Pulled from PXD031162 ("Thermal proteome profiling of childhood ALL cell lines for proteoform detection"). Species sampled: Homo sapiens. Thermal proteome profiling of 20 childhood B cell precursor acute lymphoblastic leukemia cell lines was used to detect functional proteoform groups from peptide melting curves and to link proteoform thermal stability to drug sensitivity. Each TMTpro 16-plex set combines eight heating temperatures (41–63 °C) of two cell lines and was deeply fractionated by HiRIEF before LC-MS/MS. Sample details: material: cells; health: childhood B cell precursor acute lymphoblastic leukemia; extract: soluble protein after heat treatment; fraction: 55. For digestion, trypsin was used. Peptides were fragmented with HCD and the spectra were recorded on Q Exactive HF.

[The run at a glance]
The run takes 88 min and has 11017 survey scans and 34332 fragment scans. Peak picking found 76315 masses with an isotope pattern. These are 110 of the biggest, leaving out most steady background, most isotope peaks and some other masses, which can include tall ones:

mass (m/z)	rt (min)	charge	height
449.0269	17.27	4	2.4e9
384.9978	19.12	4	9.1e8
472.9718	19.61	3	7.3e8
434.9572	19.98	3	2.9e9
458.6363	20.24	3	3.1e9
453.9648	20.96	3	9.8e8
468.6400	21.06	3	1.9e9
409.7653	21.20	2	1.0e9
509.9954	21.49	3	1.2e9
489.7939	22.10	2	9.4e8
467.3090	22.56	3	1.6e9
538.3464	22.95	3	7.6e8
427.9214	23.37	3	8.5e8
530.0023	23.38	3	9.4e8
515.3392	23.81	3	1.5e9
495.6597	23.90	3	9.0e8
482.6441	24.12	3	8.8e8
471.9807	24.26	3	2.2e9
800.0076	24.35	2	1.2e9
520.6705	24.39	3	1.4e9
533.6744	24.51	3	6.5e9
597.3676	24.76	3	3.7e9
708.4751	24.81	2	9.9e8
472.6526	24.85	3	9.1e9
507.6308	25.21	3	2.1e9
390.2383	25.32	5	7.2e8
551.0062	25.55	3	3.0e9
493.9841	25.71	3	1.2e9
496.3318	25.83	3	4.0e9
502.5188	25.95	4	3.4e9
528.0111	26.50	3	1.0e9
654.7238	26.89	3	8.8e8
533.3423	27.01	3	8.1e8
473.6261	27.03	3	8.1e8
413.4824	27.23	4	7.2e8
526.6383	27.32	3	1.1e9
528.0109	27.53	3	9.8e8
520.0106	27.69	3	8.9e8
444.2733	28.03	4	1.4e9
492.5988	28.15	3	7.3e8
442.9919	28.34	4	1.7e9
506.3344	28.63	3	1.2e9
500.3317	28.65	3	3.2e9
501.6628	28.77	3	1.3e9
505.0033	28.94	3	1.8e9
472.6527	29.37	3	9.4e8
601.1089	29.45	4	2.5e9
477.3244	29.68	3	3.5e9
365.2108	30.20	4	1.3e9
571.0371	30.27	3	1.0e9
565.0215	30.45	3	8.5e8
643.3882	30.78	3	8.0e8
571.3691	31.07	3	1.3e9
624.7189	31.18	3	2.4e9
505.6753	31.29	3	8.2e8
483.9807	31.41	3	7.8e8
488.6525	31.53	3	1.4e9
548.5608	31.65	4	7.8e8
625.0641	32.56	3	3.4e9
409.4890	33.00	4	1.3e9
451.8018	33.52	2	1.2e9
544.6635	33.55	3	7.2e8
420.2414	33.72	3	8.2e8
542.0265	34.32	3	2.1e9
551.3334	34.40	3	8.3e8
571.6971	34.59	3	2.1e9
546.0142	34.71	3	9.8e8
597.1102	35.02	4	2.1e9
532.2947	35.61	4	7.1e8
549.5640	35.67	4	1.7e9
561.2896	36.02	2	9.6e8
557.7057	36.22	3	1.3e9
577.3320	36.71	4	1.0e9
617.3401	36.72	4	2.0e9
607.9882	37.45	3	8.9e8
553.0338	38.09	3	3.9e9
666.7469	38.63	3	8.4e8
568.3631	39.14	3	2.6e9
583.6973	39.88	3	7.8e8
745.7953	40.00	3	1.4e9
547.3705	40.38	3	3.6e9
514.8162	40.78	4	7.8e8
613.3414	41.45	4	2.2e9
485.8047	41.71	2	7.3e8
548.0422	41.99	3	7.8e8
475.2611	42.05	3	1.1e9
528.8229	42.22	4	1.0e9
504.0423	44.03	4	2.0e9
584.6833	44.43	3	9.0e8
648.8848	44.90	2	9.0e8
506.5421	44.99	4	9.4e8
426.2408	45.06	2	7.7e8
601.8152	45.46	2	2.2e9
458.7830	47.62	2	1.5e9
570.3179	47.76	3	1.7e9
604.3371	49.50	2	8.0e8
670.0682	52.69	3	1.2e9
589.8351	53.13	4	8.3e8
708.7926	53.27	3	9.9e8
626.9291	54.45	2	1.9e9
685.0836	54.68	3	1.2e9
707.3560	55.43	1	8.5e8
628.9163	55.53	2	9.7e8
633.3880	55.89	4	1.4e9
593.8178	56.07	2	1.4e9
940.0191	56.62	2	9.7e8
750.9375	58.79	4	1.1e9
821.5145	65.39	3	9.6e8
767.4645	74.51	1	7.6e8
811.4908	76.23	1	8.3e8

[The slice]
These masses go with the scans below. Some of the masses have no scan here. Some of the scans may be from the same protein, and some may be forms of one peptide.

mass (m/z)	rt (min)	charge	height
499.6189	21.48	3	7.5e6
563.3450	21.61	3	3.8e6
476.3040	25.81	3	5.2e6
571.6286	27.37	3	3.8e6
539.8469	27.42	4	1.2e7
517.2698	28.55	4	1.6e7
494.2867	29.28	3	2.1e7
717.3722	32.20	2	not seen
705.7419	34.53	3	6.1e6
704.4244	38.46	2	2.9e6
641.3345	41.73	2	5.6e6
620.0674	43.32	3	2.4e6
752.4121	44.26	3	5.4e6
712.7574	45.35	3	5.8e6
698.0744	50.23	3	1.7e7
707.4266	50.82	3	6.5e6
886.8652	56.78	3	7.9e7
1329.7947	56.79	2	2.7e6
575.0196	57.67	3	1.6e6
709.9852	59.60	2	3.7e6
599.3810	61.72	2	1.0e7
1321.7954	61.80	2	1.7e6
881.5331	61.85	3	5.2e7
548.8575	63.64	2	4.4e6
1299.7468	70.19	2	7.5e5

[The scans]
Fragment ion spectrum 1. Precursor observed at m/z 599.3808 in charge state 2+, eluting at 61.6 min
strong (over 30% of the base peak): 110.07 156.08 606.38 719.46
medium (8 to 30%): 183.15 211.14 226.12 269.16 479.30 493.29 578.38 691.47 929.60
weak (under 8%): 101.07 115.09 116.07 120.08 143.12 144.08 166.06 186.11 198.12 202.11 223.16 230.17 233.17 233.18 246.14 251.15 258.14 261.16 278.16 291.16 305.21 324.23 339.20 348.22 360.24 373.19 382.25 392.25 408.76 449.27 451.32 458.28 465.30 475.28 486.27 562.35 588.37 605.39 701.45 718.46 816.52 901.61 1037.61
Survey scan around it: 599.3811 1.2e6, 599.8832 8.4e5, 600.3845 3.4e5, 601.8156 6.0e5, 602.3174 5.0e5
Assignments:
mz,ion
156.08,y1 +H
269.16,y2 +L
382.25,y3 +I
479.30,y4 +P
392.25,b1 +(tmtpro)-S
493.29,b2 +T
606.38,b3 +L
719.46,b4 +I
816.52,b5 +P
929.60,b6 +I
251.15,y2-H2O
475.28,b2-H2O
588.37,b3-H2O
701.45,b4-H2O
465.30,a2
578.38,a3
691.47,a4
901.61,a6
183.15,int IP-CO
211.14,int IP
324.23,int LIP
110.07,imm H
305.21,intact tag
Ranking: {"(tmtpro)-STLIPILH": "firm"}

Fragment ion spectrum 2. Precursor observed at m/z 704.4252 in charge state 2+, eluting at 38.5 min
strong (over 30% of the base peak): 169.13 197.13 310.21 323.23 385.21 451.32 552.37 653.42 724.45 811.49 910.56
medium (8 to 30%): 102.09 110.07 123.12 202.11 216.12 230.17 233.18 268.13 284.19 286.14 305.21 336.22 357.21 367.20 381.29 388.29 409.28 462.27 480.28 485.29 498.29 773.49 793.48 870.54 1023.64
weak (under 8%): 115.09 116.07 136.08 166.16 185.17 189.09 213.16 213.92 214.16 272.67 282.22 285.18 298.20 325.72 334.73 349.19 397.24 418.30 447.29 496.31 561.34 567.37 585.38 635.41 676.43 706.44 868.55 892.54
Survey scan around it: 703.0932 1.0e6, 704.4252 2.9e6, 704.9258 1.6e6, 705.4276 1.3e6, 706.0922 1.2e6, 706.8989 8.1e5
Assignments:
mz,ion
451.32,y1 +K(tmtpro)
552.37,y2 +T
653.42,y3 +T
724.45,y4 +A
811.49,y5 +S
910.56,y6 +V
1023.64,y7 +I
189.09,b2 +ST
286.14,b3 +P
385.21,b4 +V
498.29,b5 +I
635.41,y3-H2O
706.44,y4-H2O
793.48,y5-H2O
397.24,y5-H2O^2
892.54,y6-H2O
268.13,b3-H2O
367.20,b4-H2O
480.28,b5-H2O
357.21,a4
169.13,int PV-CO
185.17,int VI-CO
197.13,int PV
213.16,int VI
310.21,int PVI
409.28,int PVIV
496.31,int PVIVS
305.21,intact tag
Ranking: {"STPVIVSATTK(tmtpro)": "firm"}

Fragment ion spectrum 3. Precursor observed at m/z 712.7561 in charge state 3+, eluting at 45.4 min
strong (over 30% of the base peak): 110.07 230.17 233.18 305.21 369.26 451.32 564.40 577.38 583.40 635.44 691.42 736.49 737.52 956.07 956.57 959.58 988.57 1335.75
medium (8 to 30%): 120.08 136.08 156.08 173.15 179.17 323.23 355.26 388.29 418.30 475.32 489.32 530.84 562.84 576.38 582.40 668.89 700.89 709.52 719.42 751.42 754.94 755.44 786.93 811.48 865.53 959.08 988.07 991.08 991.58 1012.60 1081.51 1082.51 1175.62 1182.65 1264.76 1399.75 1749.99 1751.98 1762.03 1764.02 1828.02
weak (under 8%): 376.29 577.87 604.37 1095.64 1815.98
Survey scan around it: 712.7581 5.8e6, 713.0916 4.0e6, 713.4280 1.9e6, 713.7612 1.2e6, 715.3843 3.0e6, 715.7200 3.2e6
Assignments:
mz,ion
451.32,y1 +K(tmtpro)
564.40,y2 +I
635.44,y3 +A
736.49,y4 +T
865.53,y5 +E
1012.60,y6 +F
1399.75,y9 +PE(me)M(ox)
737.52,b1 +(tmtpro)-K(tmtpro)
369.26,b1^2
489.32,b3^2 +PE(me)
562.84,b4^2 +M(ox)
700.89,b6^2 +FE
751.42,b7^2 +T
786.93,b8^2 +A
1095.64,y7-CH4SO
1335.75,y9-CH4SO
709.52,a1
691.42,p-CH4SO^3
120.08,imm F
305.21,intact tag
Ranking: {"(tmtpro)-K(tmtpro)PE(me)M(ox)FETAIK(tmtpro)": "good"}

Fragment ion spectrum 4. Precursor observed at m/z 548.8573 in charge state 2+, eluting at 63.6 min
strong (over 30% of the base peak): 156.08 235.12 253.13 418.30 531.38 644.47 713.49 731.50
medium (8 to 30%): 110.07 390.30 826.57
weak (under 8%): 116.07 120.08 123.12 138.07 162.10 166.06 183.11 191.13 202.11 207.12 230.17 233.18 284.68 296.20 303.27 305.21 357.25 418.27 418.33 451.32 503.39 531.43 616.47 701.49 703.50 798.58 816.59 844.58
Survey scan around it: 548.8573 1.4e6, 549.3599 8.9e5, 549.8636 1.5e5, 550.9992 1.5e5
Assignments:
mz,ion
156.08,y1 +H
253.13,y2 +P
418.30,b1 +(tmtpro)-L
531.38,b2 +L
644.47,b3 +L
731.50,b4 +S
844.58,b5 +I
138.07,y1-H2O
235.12,y2-H2O
713.49,b4-H2O
826.57,b5-H2O
390.30,a1
503.39,a2
616.47,a3
703.50,a4
816.59,a5
110.07,imm H
305.21,intact tag
Ranking: {"(tmtpro)-LLLSIPH": "good"}

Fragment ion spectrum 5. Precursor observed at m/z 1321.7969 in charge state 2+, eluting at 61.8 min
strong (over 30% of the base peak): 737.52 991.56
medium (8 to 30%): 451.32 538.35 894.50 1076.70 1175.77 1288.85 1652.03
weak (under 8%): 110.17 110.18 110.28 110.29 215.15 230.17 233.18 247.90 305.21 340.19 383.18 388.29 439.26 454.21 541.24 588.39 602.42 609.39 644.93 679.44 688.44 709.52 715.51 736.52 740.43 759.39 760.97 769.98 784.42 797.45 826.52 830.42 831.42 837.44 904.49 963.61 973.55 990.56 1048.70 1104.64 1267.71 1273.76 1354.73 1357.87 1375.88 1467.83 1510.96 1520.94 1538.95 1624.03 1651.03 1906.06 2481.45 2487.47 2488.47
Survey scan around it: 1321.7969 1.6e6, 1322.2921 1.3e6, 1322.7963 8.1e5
Assignments:
mz,ion
451.32,y1 +K(tmtpro)
538.35,y2 +S
609.39,y3 +A
740.43,y4 +M
797.45,y5 +G
894.50,y6 +P
991.56,y7 +P
1104.64,y8 +L
1267.71,y9 +Y
1354.73,y10 +S
1467.83,y11 +I
1906.06,y15
737.52,b1 +(tmtpro)-K(tmtpro)
963.61,b3 +PE
1076.70,b4 +L
1175.77,b5 +V
1288.85,b6 +I
1375.88,b7 +S
1538.95,b8 +Y
769.98,b8^2
1652.03,b9 +L
826.52,b9^2
973.55,y7-H2O
1357.87,b7-H2O
1520.94,b8-H2O
760.97,b8-H2O^2
709.52,a1
1048.70,a4
1510.96,a8
1624.03,a9
340.19,int PEL
383.18,int PPGM
439.26,int PELV
454.21,int PPGMA
541.24,int PPGMAS
305.21,intact tag
Ranking: {"(tmtpro)-K(tmtpro)PELVISYLPPGMASK(tmtpro)": "firm"}

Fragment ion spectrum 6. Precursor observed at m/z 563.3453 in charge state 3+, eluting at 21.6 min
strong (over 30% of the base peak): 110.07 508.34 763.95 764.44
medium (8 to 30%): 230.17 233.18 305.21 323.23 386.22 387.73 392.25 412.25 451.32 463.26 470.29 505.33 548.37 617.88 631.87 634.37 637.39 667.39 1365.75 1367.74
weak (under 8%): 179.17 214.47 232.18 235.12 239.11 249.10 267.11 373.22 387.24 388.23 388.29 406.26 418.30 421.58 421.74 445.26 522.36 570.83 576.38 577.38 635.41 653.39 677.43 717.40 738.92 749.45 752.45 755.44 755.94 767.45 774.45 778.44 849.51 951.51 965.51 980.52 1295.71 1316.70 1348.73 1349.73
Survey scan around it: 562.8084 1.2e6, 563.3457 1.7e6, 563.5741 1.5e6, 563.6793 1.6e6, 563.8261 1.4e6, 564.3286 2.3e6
Assignments:
mz,ion
451.32,y1 +K(tmtpro)
548.37,y2 +P
635.41,y3 +S
749.45,y4 +N
951.51,y6 +SD
470.29,b3^2 +(tmtpro)-K(tmtpro)SD
570.83,b5^2 +NS
305.21,intact tag
Ranking: {"(tmtpro)-K(tmtpro)SDNSPK(tmtpro)": "good"}

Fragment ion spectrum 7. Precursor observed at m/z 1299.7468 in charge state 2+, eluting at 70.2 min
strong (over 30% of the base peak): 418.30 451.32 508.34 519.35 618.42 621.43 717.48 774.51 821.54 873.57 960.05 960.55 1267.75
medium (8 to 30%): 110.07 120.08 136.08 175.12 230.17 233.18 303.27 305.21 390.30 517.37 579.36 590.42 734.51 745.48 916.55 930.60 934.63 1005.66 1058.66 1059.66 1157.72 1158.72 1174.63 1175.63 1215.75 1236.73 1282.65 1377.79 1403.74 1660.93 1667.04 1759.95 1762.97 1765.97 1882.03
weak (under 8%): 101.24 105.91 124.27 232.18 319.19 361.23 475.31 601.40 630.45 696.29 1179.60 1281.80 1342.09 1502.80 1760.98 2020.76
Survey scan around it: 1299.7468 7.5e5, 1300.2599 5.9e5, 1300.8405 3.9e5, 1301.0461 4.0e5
Assignments:
mz,ion
451.32,y1 +K(tmtpro)
508.34,y2 +G
621.43,y3 +L
734.51,y4 +I
821.54,y5 +S
934.63,y6 +I
1005.66,y7 +A
1236.73,y9 +AC(cam)
418.30,b1 +(tmtpro)-I
519.35,b2 +T
618.42,b3 +V
717.48,b4 +V
774.51,b5 +G
873.57,b6 +V
930.60,b7 +G
1058.66,b8 +Q
1157.72,b9 +V
1660.93,y14-CH4SO
1759.95,b15-NH3
390.30,a1
590.42,a3
305.21,intact tag
1059.66,b8 isotope
1158.72,b9 isotope
Ranking: {"(tmtpro)-ITVVGVGQVGM(ox)AC(cam)AISILGK(tmtpro) selected as M+1": "tentative"}

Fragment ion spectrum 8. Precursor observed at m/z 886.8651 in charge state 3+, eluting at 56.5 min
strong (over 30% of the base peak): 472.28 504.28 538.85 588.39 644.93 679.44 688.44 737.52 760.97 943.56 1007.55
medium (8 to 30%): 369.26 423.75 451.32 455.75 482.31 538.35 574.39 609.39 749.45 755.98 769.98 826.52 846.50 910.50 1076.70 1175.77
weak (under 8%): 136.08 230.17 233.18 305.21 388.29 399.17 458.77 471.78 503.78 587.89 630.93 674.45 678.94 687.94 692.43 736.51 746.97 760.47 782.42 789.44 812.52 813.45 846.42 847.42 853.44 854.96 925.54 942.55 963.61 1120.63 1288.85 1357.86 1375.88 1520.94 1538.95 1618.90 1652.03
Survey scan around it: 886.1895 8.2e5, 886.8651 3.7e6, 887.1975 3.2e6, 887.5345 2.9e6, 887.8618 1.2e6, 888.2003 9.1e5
Compared with scan 5, the neutral mass is about 15.99 Da heavier. Shared peaks include scan 5's b7, b8, b8^2, b9, b9^2, y1, y2 and y3. Moved by the same mass: that scan's y5 to 813.45, y6 to 910.50, y7 to 1007.55, y8 to 1120.63.
Assignments:
mz,ion
451.32,y1 +K(tmtpro)
538.35,y2 +S
609.39,y3 +A
813.45,y5 +GM(ox)
910.50,y6 +P
455.75,y6^2
1007.55,y7 +P
504.28,y7^2
1120.63,y8 +L
737.52,b1 +(tmtpro)-K(tmtpro)
369.26,b1^2
963.61,b3 +PE
482.31,b3^2
1076.70,b4 +L
538.85,b4^2
1175.77,b5 +V
588.39,b5^2
1288.85,b6 +I
644.93,b6^2
1375.88,b7 +S
688.44,b7^2
1538.95,b8 +Y
769.98,b8^2
1652.03,b9 +L
826.52,b9^2
692.43,y4-CH4SO
749.45,y5-CH4SO
846.50,y6-CH4SO
423.75,y6-CH4SO^2
943.56,y7-CH4SO
472.28,y7-CH4SO^2
1357.86,b7-H2O
679.44,b7-H2O^2
1520.94,b8-H2O
760.97,b8-H2O^2
399.17,int PPGM(ox)
136.08,imm Y
305.21,intact tag
Ranking: {"(tmtpro)-K(tmtpro)PELVISYLPPGM(ox)ASK(tmtpro)": "firm"}

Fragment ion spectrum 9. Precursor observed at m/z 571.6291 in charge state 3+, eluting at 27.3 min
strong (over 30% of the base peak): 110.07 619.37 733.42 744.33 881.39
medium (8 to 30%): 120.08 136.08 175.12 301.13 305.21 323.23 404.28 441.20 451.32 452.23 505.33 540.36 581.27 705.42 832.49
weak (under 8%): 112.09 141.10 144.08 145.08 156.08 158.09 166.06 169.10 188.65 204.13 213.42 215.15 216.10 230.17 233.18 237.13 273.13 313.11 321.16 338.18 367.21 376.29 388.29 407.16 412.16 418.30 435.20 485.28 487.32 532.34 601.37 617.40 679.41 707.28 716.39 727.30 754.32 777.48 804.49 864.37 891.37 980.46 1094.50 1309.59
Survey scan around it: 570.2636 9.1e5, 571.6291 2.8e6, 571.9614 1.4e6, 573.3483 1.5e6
Assignments:
mz,ion
175.12,y1 +R
338.18,y2 +Y
452.23,y3 +N
581.27,y4 +E
744.33,y5 +Y
881.39,y6 +H
441.20,y6^2
980.46,y7 +V
1094.50,y8 +N
1309.59,y10 +TN
404.28,b1 +(tmtpro)-V
505.33,b2 +T
619.37,b3 +N
733.42,b4 +N
832.49,b5 +V
485.28,b6^2 +H
158.09,y1-NH3
321.16,y2-NH3
435.20,y3-NH3
727.30,y5-NH3
864.37,y6-NH3
487.32,b2-H2O
601.37,b3-H2O
716.39,b4-NH3
376.29,a1
705.42,a4
804.49,a5
216.10,int TN
237.13,int VH
273.13,int HY-CO
301.13,int HY
407.16,int YEN
110.07,imm H
112.09,imm R-NH3
136.08,imm Y
305.21,intact tag
Ranking: {"(tmtpro)-VTNNVHYENYR": "firm"}

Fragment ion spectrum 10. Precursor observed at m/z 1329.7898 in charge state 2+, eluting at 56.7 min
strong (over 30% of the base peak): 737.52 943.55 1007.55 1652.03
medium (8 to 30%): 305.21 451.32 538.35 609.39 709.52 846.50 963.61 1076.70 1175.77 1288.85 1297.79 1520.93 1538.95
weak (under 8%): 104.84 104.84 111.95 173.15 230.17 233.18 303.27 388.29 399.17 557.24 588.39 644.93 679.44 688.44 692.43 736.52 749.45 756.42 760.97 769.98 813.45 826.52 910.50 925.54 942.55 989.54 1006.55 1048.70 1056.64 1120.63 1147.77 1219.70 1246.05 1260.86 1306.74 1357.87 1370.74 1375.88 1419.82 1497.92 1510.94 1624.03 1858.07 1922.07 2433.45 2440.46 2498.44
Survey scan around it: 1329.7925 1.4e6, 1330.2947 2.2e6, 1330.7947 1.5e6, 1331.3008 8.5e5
The same neutral mass as scan 8, in a different charge state and at about the same time. The peaks in common include scan 8's b9^2, y1, y2, y3, y5, y6, y7 and y8.
Assignments:
mz,ion
451.32,y1 +K(tmtpro)
538.35,y2 +S
609.39,y3 +A
756.42,y4 +M(ox)
813.45,y5 +G
910.50,y6 +P
1007.55,y7 +P
1120.63,y8 +L
1370.74,y10 +SY
1922.07,y15
737.52,b1 +(tmtpro)-K(tmtpro)
963.61,b3 +PE
1076.70,b4 +L
1175.77,b5 +V
1288.85,b6 +I
1375.88,b7 +S
1538.95,b8 +Y
769.98,b8^2
1652.03,b9 +L
826.52,b9^2
692.43,y4-CH4SO
749.45,y5-CH4SO
846.50,y6-CH4SO
943.55,y7-CH4SO
989.54,y7-H2O
1056.64,y8-CH4SO
1219.70,y9-CH4SO
1306.74,y10-CH4SO
1419.82,y11-CH4SO
1858.07,y15-CH4SO
1357.87,b7-H2O
1520.93,b8-H2O
760.97,b8-H2O^2
709.52,a1
1048.70,a4
1147.77,a5
1260.86,a6
1510.94,a8
1624.03,a9
1297.79,p-CH4SO^2
399.17,int PPGM(ox)
557.24,int PPGM(ox)AS
305.21,intact tag
Ranking: {"(tmtpro)-K(tmtpro)PELVISYLPPGM(ox)ASK(tmtpro)": "firm"}

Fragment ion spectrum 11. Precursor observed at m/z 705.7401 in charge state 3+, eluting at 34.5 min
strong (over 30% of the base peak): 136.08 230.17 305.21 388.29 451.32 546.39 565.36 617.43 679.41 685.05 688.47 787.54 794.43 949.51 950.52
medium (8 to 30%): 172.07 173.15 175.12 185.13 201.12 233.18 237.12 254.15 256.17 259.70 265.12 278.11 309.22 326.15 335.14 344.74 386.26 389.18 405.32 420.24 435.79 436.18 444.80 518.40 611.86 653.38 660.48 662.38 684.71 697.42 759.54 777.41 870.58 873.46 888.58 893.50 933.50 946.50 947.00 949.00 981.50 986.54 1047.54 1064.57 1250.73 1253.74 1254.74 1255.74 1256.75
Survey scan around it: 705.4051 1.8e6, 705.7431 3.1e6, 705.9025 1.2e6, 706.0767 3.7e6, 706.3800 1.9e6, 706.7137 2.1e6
Assignments:
mz,ion
451.32,y1 +K(tmtpro)
565.36,y2 +N
679.41,y3 +N
794.43,y4 +D
893.50,y5 +V
950.52,y6 +G
1064.57,y7 +N
546.39,b2 +K(tmtpro)L
617.43,b3 +A
309.22,b3^2
688.47,b4 +A
344.74,b4^2
787.54,b5 +V
888.58,b6 +T
444.80,b6^2
611.86,b9^2 +YNG
662.38,y3-NH3
777.41,y4-NH3
933.50,y6-NH3
1047.54,y7-NH3
870.58,b6-H2O
435.79,b6-H2O^2
405.32,a1
518.40,a2
660.48,a4
759.54,a5
172.07,int NG
185.13,int LA
201.12,int VT
237.12,int TY-CO
256.17,int LAA
265.12,int TY
278.11,int YN
335.14,int YNG
436.18,int TYNG
136.08,imm Y
305.21,intact tag
Ranking: {"K(tmtpro)LAAVTYNGVDNNK(tmtpro)": "fair", "(tmtpro)-KLAAVTYNGVDNNK(tmtpro)": "speculative"}

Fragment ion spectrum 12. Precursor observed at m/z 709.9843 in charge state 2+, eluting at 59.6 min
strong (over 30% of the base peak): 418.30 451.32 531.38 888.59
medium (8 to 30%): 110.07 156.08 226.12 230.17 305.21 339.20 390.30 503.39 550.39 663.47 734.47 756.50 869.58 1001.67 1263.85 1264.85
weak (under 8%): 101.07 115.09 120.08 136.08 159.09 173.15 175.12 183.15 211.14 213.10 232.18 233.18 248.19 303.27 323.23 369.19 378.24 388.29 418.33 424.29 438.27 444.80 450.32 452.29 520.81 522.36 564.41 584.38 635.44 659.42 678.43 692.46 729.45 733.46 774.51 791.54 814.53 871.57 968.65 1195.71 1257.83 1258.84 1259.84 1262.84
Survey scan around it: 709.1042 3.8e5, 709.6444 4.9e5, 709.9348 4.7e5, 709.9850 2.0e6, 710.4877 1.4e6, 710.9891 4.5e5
Assignments:
mz,ion
451.32,y1 +K(tmtpro)
550.39,y2 +V
663.47,y3 +I
791.54,y4 +Q
888.59,y5 +P
444.80,y5^2
1001.67,y6 +I
418.30,b1 +(tmtpro)-I
531.38,b2 +I
756.50,b4 +PQ
869.58,b5 +I
968.65,b6 +V
774.51,y4-NH3
390.30,a1
503.39,a2
183.15,int IP-CO
211.14,int IP
226.12,int PQ
339.20,int IPQ
438.27,int PQIV
452.29,int IPQI
101.07,imm Q
305.21,intact tag
Ranking: {"(tmtpro)-IIPQIVK(tmtpro)": "firm"}

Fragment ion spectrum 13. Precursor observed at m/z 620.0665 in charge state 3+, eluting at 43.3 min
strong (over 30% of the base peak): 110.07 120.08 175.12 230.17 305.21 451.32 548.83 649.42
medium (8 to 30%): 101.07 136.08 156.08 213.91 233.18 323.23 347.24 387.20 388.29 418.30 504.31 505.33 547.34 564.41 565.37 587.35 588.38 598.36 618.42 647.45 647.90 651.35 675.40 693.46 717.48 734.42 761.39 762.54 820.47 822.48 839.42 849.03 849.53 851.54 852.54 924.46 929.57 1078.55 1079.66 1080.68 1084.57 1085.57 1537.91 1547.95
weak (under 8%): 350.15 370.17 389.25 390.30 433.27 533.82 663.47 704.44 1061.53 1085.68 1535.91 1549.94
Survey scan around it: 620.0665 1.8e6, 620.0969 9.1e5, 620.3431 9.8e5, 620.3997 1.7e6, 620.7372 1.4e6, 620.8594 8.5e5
Assignments:
mz,ion
451.32,y1 +K(tmtpro)
564.41,y2 +L
663.47,y3 +V
762.54,y4 +V
548.83,b4^2
598.36,b5^2 +V
647.90,b6^2 +V
704.44,b7^2 +L
305.21,intact tag
Ranking: {"(tmtpro)-K(tmtpro)E(me)TDVVLK(tmtpro)": "tentative", "(tmtpro)-K(tmtpro)ETD(me)VVLK(tmtpro)": "speculative"}

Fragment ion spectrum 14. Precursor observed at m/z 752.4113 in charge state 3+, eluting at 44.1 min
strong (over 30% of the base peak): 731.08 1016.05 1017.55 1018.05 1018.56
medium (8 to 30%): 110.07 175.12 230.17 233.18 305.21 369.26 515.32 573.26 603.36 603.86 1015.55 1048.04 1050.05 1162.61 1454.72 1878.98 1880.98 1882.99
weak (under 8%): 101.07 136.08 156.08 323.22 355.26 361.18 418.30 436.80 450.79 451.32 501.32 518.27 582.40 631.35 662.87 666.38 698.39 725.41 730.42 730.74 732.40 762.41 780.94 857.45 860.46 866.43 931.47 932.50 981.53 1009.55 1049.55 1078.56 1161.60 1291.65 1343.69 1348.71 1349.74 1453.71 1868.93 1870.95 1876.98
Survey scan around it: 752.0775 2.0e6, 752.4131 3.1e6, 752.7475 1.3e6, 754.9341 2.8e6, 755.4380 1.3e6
Assignments:
mz,ion
175.12,y1 +R
518.27,y4 +QQS
631.35,y5 +L
732.40,y6 +T
860.46,y7 +Q
1078.56,y9 +FA
369.26,b1^2 +(tmtpro)-K(tmtpro)
450.79,b2^2 +Y
515.32,b3^2 +E
1161.60,y10-CH4SO
1453.71,y12-CH4SO
730.74,p-CH4SO^3
101.07,imm Q
136.08,imm Y
305.21,intact tag
731.08,p-CH4SO^3 isotope
1162.61,y10-CH4SO isotope
1454.72,y12-CH4SO isotope
Ranking: {"(tmtpro)-K(tmtpro)YEM(ox)FAQTLQQSR selected as M+1": "tentative"}

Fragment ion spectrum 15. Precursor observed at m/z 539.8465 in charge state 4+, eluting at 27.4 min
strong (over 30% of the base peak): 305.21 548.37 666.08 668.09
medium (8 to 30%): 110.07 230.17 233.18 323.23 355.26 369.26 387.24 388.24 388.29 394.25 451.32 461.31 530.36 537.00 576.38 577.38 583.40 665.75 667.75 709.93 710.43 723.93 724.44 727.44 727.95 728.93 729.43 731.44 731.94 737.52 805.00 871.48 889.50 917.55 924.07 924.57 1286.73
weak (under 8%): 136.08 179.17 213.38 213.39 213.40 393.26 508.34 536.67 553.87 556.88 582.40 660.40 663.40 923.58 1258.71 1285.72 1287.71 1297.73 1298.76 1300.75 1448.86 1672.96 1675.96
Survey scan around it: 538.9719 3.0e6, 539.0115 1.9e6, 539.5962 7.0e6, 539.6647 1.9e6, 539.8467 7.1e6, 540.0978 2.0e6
Assignments:
mz,ion
451.32,y1 +K(tmtpro)
548.37,y2 +P
663.40,y3 +D
889.50,y5 +PE
709.93,y7^2 +PK(tmtpro)
737.52,b1 +(tmtpro)-K(tmtpro)
369.26,b1^2
536.67,b6^3
530.36,y2-H2O
871.48,y5-H2O
305.21,intact tag
537.00,b6^3 isotope
710.43,y7^2 isotope
Ranking: {"(tmtpro)-K(tmtpro)PK(tmtpro)PEDPK(tmtpro) selected as M+1": "firm"}

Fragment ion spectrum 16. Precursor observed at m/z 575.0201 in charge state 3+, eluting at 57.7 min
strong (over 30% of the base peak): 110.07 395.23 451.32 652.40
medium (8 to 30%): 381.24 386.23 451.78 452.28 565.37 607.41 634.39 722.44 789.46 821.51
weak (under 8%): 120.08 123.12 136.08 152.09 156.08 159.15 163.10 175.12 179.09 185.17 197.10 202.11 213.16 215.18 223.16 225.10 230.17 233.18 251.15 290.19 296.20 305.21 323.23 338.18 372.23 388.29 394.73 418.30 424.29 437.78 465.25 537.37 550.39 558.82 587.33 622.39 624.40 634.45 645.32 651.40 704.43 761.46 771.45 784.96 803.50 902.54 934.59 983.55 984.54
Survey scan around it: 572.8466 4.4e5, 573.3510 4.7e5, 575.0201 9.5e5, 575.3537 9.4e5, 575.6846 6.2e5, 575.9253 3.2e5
Assignments:
mz,ion
451.32,y1 +K(tmtpro)
550.39,y2 +V
607.41,y3 +G
722.44,y4 +D
821.51,y5 +V
934.59,y6 +L
452.28,b1 +(tmtpro)-F
565.37,b2 +L
652.40,b3 +S
789.46,b4 +H
395.23,b4^2
902.54,b5 +L
451.78,b5^2
558.82,b7^2 +VD
587.33,b8^2 +G
704.43,y4-H2O
803.50,y5-H2O
634.39,b3-H2O
771.45,b4-H2O
386.23,b4-H2O^2
424.29,a1
537.37,a2
624.40,a3
761.46,a4
185.17,int LV-CO
197.10,int SH-CO
213.16,int LV
223.16,int HL-CO
225.10,int SH
251.15,int HL
338.18,int LSH
465.25,int HLVD
110.07,imm H
120.08,imm F
305.21,intact tag
Ranking: {"(tmtpro)-FLSHLVDGVK(tmtpro)": "firm"}

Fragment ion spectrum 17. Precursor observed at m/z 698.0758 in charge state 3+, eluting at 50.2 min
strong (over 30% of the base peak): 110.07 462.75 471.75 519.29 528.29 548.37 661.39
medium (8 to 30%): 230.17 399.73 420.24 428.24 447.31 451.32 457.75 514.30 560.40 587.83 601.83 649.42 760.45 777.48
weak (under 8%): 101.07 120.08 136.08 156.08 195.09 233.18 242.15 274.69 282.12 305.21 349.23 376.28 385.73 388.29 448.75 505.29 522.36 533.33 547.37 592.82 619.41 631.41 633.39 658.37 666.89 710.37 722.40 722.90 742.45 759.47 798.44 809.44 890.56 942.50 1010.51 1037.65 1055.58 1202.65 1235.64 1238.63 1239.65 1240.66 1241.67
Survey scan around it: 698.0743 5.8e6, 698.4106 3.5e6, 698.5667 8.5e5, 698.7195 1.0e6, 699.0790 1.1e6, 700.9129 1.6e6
Assignments:
mz,ion
451.32,y1 +K(tmtpro)
548.37,y2 +P
274.69,y2^2
649.42,y3 +T
777.48,y4 +Q
890.56,y5 +L
420.24,b1 +(tmtpro)-D
533.33,b2 +L
661.39,b3 +Q
798.44,b4 +H
399.73,b4^2
428.24,b5^2 +G
942.50,b6 +S
471.75,b6^2
1055.58,b7 +L
528.29,b7^2
1202.65,b8 +F
601.83,b8^2
658.37,b9^2 +L
722.40,b10^2 +Q
631.41,y3-H2O
759.47,y4-H2O
760.45,y4-NH3
462.75,b6-H2O^2
519.29,b7-H2O^2
592.82,b8-H2O^2
633.39,a3
195.09,int HG
242.15,int LQ
282.12,int HGS
101.07,imm Q
110.07,imm H
120.08,imm F
305.21,intact tag
722.90,b10^2 isotope
Ranking: {"(tmtpro)-DLQHGSLFLQTPK(tmtpro)": "firm"}

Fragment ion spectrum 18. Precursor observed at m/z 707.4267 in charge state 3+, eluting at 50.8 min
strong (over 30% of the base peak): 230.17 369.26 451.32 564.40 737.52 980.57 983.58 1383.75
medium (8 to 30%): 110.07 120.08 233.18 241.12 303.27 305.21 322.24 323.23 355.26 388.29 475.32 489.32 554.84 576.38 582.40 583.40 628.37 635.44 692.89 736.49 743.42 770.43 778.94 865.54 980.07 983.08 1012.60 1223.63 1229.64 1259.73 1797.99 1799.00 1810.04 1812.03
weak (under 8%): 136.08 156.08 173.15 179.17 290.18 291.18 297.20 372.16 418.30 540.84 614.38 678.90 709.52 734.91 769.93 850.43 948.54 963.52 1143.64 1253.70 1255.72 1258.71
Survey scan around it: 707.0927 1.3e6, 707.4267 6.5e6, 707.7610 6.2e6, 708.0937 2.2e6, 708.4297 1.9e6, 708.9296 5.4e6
Compared with scan 3, the neutral mass is about 15.99 Da lighter. Recurring here: that scan's b1^2, b3^2, y1, y2, y3, y4, y5 and y6. Shifted by that mass, divided by the ion's charge: that scan's b4^2 to 554.84, b6^2 to 692.89, b7^2 to 743.42, b8^2 to 778.94, y9 to 1383.75.
Assignments:
mz,ion
451.32,y1 +K(tmtpro)
564.40,y2 +I
635.44,y3 +A
736.49,y4 +T
865.54,y5 +E
1012.60,y6 +F
1143.64,y7 +M
1383.75,y9 +PE(me)
737.52,b1 +(tmtpro)-K(tmtpro)
369.26,b1^2
489.32,b3^2 +PE(me)
554.84,b4^2 +M
628.37,b5^2 +F
692.89,b6^2 +E
743.42,b7^2 +T
778.94,b8^2 +A
769.93,b8-H2O^2
709.52,a1
241.12,int PE(me)
372.16,int PE(me)M
120.08,imm F
305.21,intact tag
770.43,b8-H2O^2 isotope
Ranking: {"(tmtpro)-K(tmtpro)PE(me)MFETAIK(tmtpro)": "good"}

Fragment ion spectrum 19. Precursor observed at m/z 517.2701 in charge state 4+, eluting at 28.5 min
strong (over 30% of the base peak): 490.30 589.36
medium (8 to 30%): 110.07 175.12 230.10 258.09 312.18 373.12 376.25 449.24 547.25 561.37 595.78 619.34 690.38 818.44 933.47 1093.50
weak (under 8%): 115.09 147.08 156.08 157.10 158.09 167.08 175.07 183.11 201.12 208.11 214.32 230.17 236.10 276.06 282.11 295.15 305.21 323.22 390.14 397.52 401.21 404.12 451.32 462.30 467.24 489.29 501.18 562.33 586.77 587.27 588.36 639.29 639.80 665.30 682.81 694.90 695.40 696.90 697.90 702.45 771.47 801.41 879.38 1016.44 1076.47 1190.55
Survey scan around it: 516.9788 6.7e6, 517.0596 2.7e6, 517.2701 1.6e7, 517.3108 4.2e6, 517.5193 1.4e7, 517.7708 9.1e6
Assignments:
mz,ion
175.12,y1 +R
312.18,y2 +H
449.24,y3 +H
562.33,y4 +L
619.34,y5 +G
690.38,y6 +A
818.44,y7 +Q
933.47,y8 +D
467.24,y8^2
1093.50,y9 +C(cam)
547.25,y9^2
1190.55,y10 +P
595.78,y10^2
397.52,y10^3
639.29,y11^2 +S
682.81,y12^2 +S
376.25,b1 +(tmtpro)-A
490.30,b2 +N
589.36,b3 +V
702.45,b4 +L
158.09,y1-NH3
295.15,y2-NH3
801.41,y7-NH3
401.21,y7-NH3^2
1076.47,y9-NH3
586.77,y10-H2O^2
587.27,y10-NH3^2
771.47,b5-H2O
462.30,a2
561.37,a3
147.08,int SS-CO
175.07,int SS
183.11,int LS-H2O
201.12,int LS
230.10,int PC(cam)-CO
258.09,int PC(cam)
276.06,int C(cam)D
373.12,int PC(cam)D
404.12,int C(cam)DQ
501.18,int PC(cam)DQ
110.07,imm H
305.21,intact tag
639.80,y11^2 isotope
Ranking: {"(tmtpro)-ANVLSSPC(cam)DQAGLHHR": "firm"}

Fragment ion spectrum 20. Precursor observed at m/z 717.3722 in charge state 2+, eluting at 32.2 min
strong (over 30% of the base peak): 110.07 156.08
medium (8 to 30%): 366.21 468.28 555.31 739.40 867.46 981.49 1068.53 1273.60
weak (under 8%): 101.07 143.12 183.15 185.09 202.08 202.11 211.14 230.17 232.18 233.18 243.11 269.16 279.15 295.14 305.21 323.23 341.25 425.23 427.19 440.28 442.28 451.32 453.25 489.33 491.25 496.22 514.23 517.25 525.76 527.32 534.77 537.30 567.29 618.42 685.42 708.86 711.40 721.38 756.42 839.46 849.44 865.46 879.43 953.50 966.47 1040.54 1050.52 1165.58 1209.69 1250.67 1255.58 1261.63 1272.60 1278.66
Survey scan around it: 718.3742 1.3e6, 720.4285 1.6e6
Assignments:
mz,ion
156.08,y1 +H
269.16,y2 +I
366.21,y3 +P
453.25,y4 +S
567.29,y5 +N
879.43,y8 +PSQ
966.47,y9 +S
468.28,b1 +(tmtpro)-Y
555.31,b2 +S
739.40,b4 +PS
867.46,b5 +Q
981.49,b6 +N
1068.53,b7 +S
1165.58,b8 +P
1278.66,b9 +I
537.30,b2-H2O
721.38,b4-H2O
849.44,b5-H2O
1050.52,b7-H2O
1261.63,b9-NH3
440.28,a1
527.32,a2
711.40,a4
839.46,a5
953.50,a6
1040.54,a7
1250.67,a9
708.86,p-NH3^2
183.15,int PI-CO
185.09,int SP
202.08,int NS
211.14,int PI
243.11,int QN
427.19,int PSQN
514.23,int PSQNS
101.07,imm Q
110.07,imm H
305.21,intact tag
Ranking: {"(tmtpro)-YSPSQNSPIH": "firm"}

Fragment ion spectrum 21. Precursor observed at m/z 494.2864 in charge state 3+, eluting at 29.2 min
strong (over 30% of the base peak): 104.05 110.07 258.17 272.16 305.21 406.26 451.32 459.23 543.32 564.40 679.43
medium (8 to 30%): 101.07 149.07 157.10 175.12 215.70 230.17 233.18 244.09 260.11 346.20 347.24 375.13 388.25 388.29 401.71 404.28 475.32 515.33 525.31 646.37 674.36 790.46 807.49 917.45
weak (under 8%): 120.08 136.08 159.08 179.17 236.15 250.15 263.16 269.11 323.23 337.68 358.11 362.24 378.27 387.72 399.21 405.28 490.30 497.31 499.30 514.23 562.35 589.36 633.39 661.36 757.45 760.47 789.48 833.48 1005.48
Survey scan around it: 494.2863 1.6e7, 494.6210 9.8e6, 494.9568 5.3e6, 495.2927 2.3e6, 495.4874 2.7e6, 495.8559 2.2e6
Assignments:
mz,ion
451.32,y1 +K(tmtpro)
564.40,y2 +L
679.43,y3 +D
807.49,y4 +Q
406.26,b1 +(tmtpro)-T
543.32,b2 +H
272.16,b2^2
674.36,b3 +M
337.68,b3^2
401.71,b4^2 +Q
917.45,b5 +D
459.23,b5^2
789.48,y4-H2O
790.46,y4-NH3
525.31,b2-H2O
263.16,b2-H2O^2
378.27,a1
515.33,a2
646.37,a3
244.09,int QD
260.11,int MQ
269.11,int HM
375.13,int MQD
101.07,imm Q
104.05,imm M
110.07,imm H
305.21,intact tag
Ranking: {"(tmtpro)-THMQDLK(tmtpro)": "firm"}

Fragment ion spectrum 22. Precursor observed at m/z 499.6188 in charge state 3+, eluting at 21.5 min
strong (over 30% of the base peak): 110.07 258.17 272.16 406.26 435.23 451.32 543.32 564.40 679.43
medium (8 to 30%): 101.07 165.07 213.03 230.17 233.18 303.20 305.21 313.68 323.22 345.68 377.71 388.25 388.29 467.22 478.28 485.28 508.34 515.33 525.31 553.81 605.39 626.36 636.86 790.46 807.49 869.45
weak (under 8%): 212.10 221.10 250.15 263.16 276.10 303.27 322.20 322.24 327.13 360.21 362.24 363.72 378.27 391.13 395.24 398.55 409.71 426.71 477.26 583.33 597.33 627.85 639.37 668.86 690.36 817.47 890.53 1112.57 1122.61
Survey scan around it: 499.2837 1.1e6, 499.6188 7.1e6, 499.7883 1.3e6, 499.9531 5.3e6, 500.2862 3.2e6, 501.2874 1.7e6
Compared with scan 21, this peptide measures about 16.00 Da heavier. The peaks in common include that scan's b1, b2, b2^2, y1, y2, y3 and y4. Shifted by that mass, divided by the ion's charge: scan 21's b3 to 690.36, b3^2 to 345.68, b4^2 to 409.71, b5^2 to 467.22.
Assignments:
mz,ion
451.32,y1 +K(tmtpro)
564.40,y2 +L
679.43,y3 +D
807.49,y4 +Q
406.26,b1 +(tmtpro)-T
543.32,b2 +H
272.16,b2^2
690.36,b3 +M(ox)
345.68,b3^2
409.71,b4^2 +Q
467.22,b5^2 +D
790.46,y4-NH3
395.24,y4-H2O^2
890.53,y5-CH4SO
525.31,b2-H2O
263.16,b2-H2O^2
626.36,b3-CH4SO
869.45,b5-CH4SO
378.27,a1
515.33,a2
478.28,p-CH4SO^3
276.10,int M(ox)Q
391.13,int M(ox)QD
101.07,imm Q
110.07,imm H
305.21,intact tag
Ranking: {"(tmtpro)-THM(ox)QDLK(tmtpro)": "firm"}

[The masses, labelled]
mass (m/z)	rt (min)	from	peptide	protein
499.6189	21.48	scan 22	(tmtpro)-THM(ox)QDLK(tmtpro)	SEPTIN7 (or a close relative)
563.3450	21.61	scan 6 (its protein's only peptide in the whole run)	(tmtpro)-K(tmtpro)SDNSPK(tmtpro)	PLEK (rests on one peptide)
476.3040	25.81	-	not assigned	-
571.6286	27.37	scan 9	(tmtpro)-VTNNVHYENYR	SEPTIN7
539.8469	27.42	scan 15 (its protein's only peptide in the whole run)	(tmtpro)-K(tmtpro)PK(tmtpro)PEDPK(tmtpro) selected as M+1	KDM4B (rests on one peptide)
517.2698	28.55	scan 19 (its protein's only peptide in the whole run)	(tmtpro)-ANVLSSPC(cam)DQAGLHHR	FAM53B (rests on one peptide)
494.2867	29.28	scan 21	(tmtpro)-THMQDLK(tmtpro)	SEPTIN7 (or a close relative)
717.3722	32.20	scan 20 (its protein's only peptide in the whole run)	(tmtpro)-YSPSQNSPIH	BCLAF1 (rests on one peptide)
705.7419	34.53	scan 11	K(tmtpro)LAAVTYNGVDNNK(tmtpro) (site uncertain)	SEPTIN7
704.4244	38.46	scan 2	STPVIVSATTK(tmtpro)	AKAP12
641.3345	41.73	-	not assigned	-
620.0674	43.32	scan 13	(tmtpro)-K(tmtpro)E(me)TDVVLK(tmtpro) (site uncertain)	AKAP12
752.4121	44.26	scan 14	(tmtpro)-K(tmtpro)YEM(ox)FAQTLQQSR selected as M+1 (uncertain)	VCP, if the peptide is right
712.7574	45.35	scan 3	(tmtpro)-K(tmtpro)PE(me)M(ox)FETAIK(tmtpro)	GTF2I
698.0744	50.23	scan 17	(tmtpro)-DLQHGSLFLQTPK(tmtpro)	LDHB
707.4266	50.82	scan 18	(tmtpro)-K(tmtpro)PE(me)MFETAIK(tmtpro)	GTF2I
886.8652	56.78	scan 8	(tmtpro)-K(tmtpro)PELVISYLPPGM(ox)ASK(tmtpro)	GTF2I
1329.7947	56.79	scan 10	(tmtpro)-K(tmtpro)PELVISYLPPGM(ox)ASK(tmtpro)	GTF2I
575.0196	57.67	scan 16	(tmtpro)-FLSHLVDGVK(tmtpro)	XPO7
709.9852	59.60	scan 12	(tmtpro)-IIPQIVK(tmtpro)	LDHB
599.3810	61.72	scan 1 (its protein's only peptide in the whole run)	(tmtpro)-STLIPILH	PDS5A (rests on one peptide)
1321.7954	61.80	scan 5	(tmtpro)-K(tmtpro)PELVISYLPPGMASK(tmtpro)	GTF2I
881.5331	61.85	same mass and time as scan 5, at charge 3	(tmtpro)-K(tmtpro)PELVISYLPPGMASK(tmtpro)	GTF2I
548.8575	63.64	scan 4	(tmtpro)-LLLSIPH	XPO7 (or a close relative)
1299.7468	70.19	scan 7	(tmtpro)-ITVVGVGQVGM(ox)AC(cam)AISILGK(tmtpro) selected as M+1 (uncertain)	LDHB, if the peptide is right

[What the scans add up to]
- Scans 2 and 13: 2 peptides of A-kinase anchor protein 12 (AKAP12, Q02952). These scans cover residues 1088-1095 and 1483-1493 of its 1782 residues.
- Scans 3, 5, 8, 10 and 18: 2 peptides of General transcription factor II-I (GTF2I, P78347). These scans cover residues 645-660 and 807-816 of its 998 residues.
- Scans 4 and 16: 2 peptides of Exportin-7 (XPO7, Q9UIA9). These scans cover residues 303-312 and 871-877 of its 1087 residues. 1 of the peptides could also come from a close relative.
- Scans 9, 11, 21 and 22: 3 peptides of Septin-7 (SEPTIN7, Q16181). These scans cover residues 292-298, 300-310 and 313-326 of its 437 residues. 1 of the peptides could also come from a close relative.
- Scans 12 and 17: 2 peptides of L-lactate dehydrogenase B chain (LDHB, P07195). These scans cover residues 65-77 and 121-127 of its 334 residues. Scan 7 may belong here too.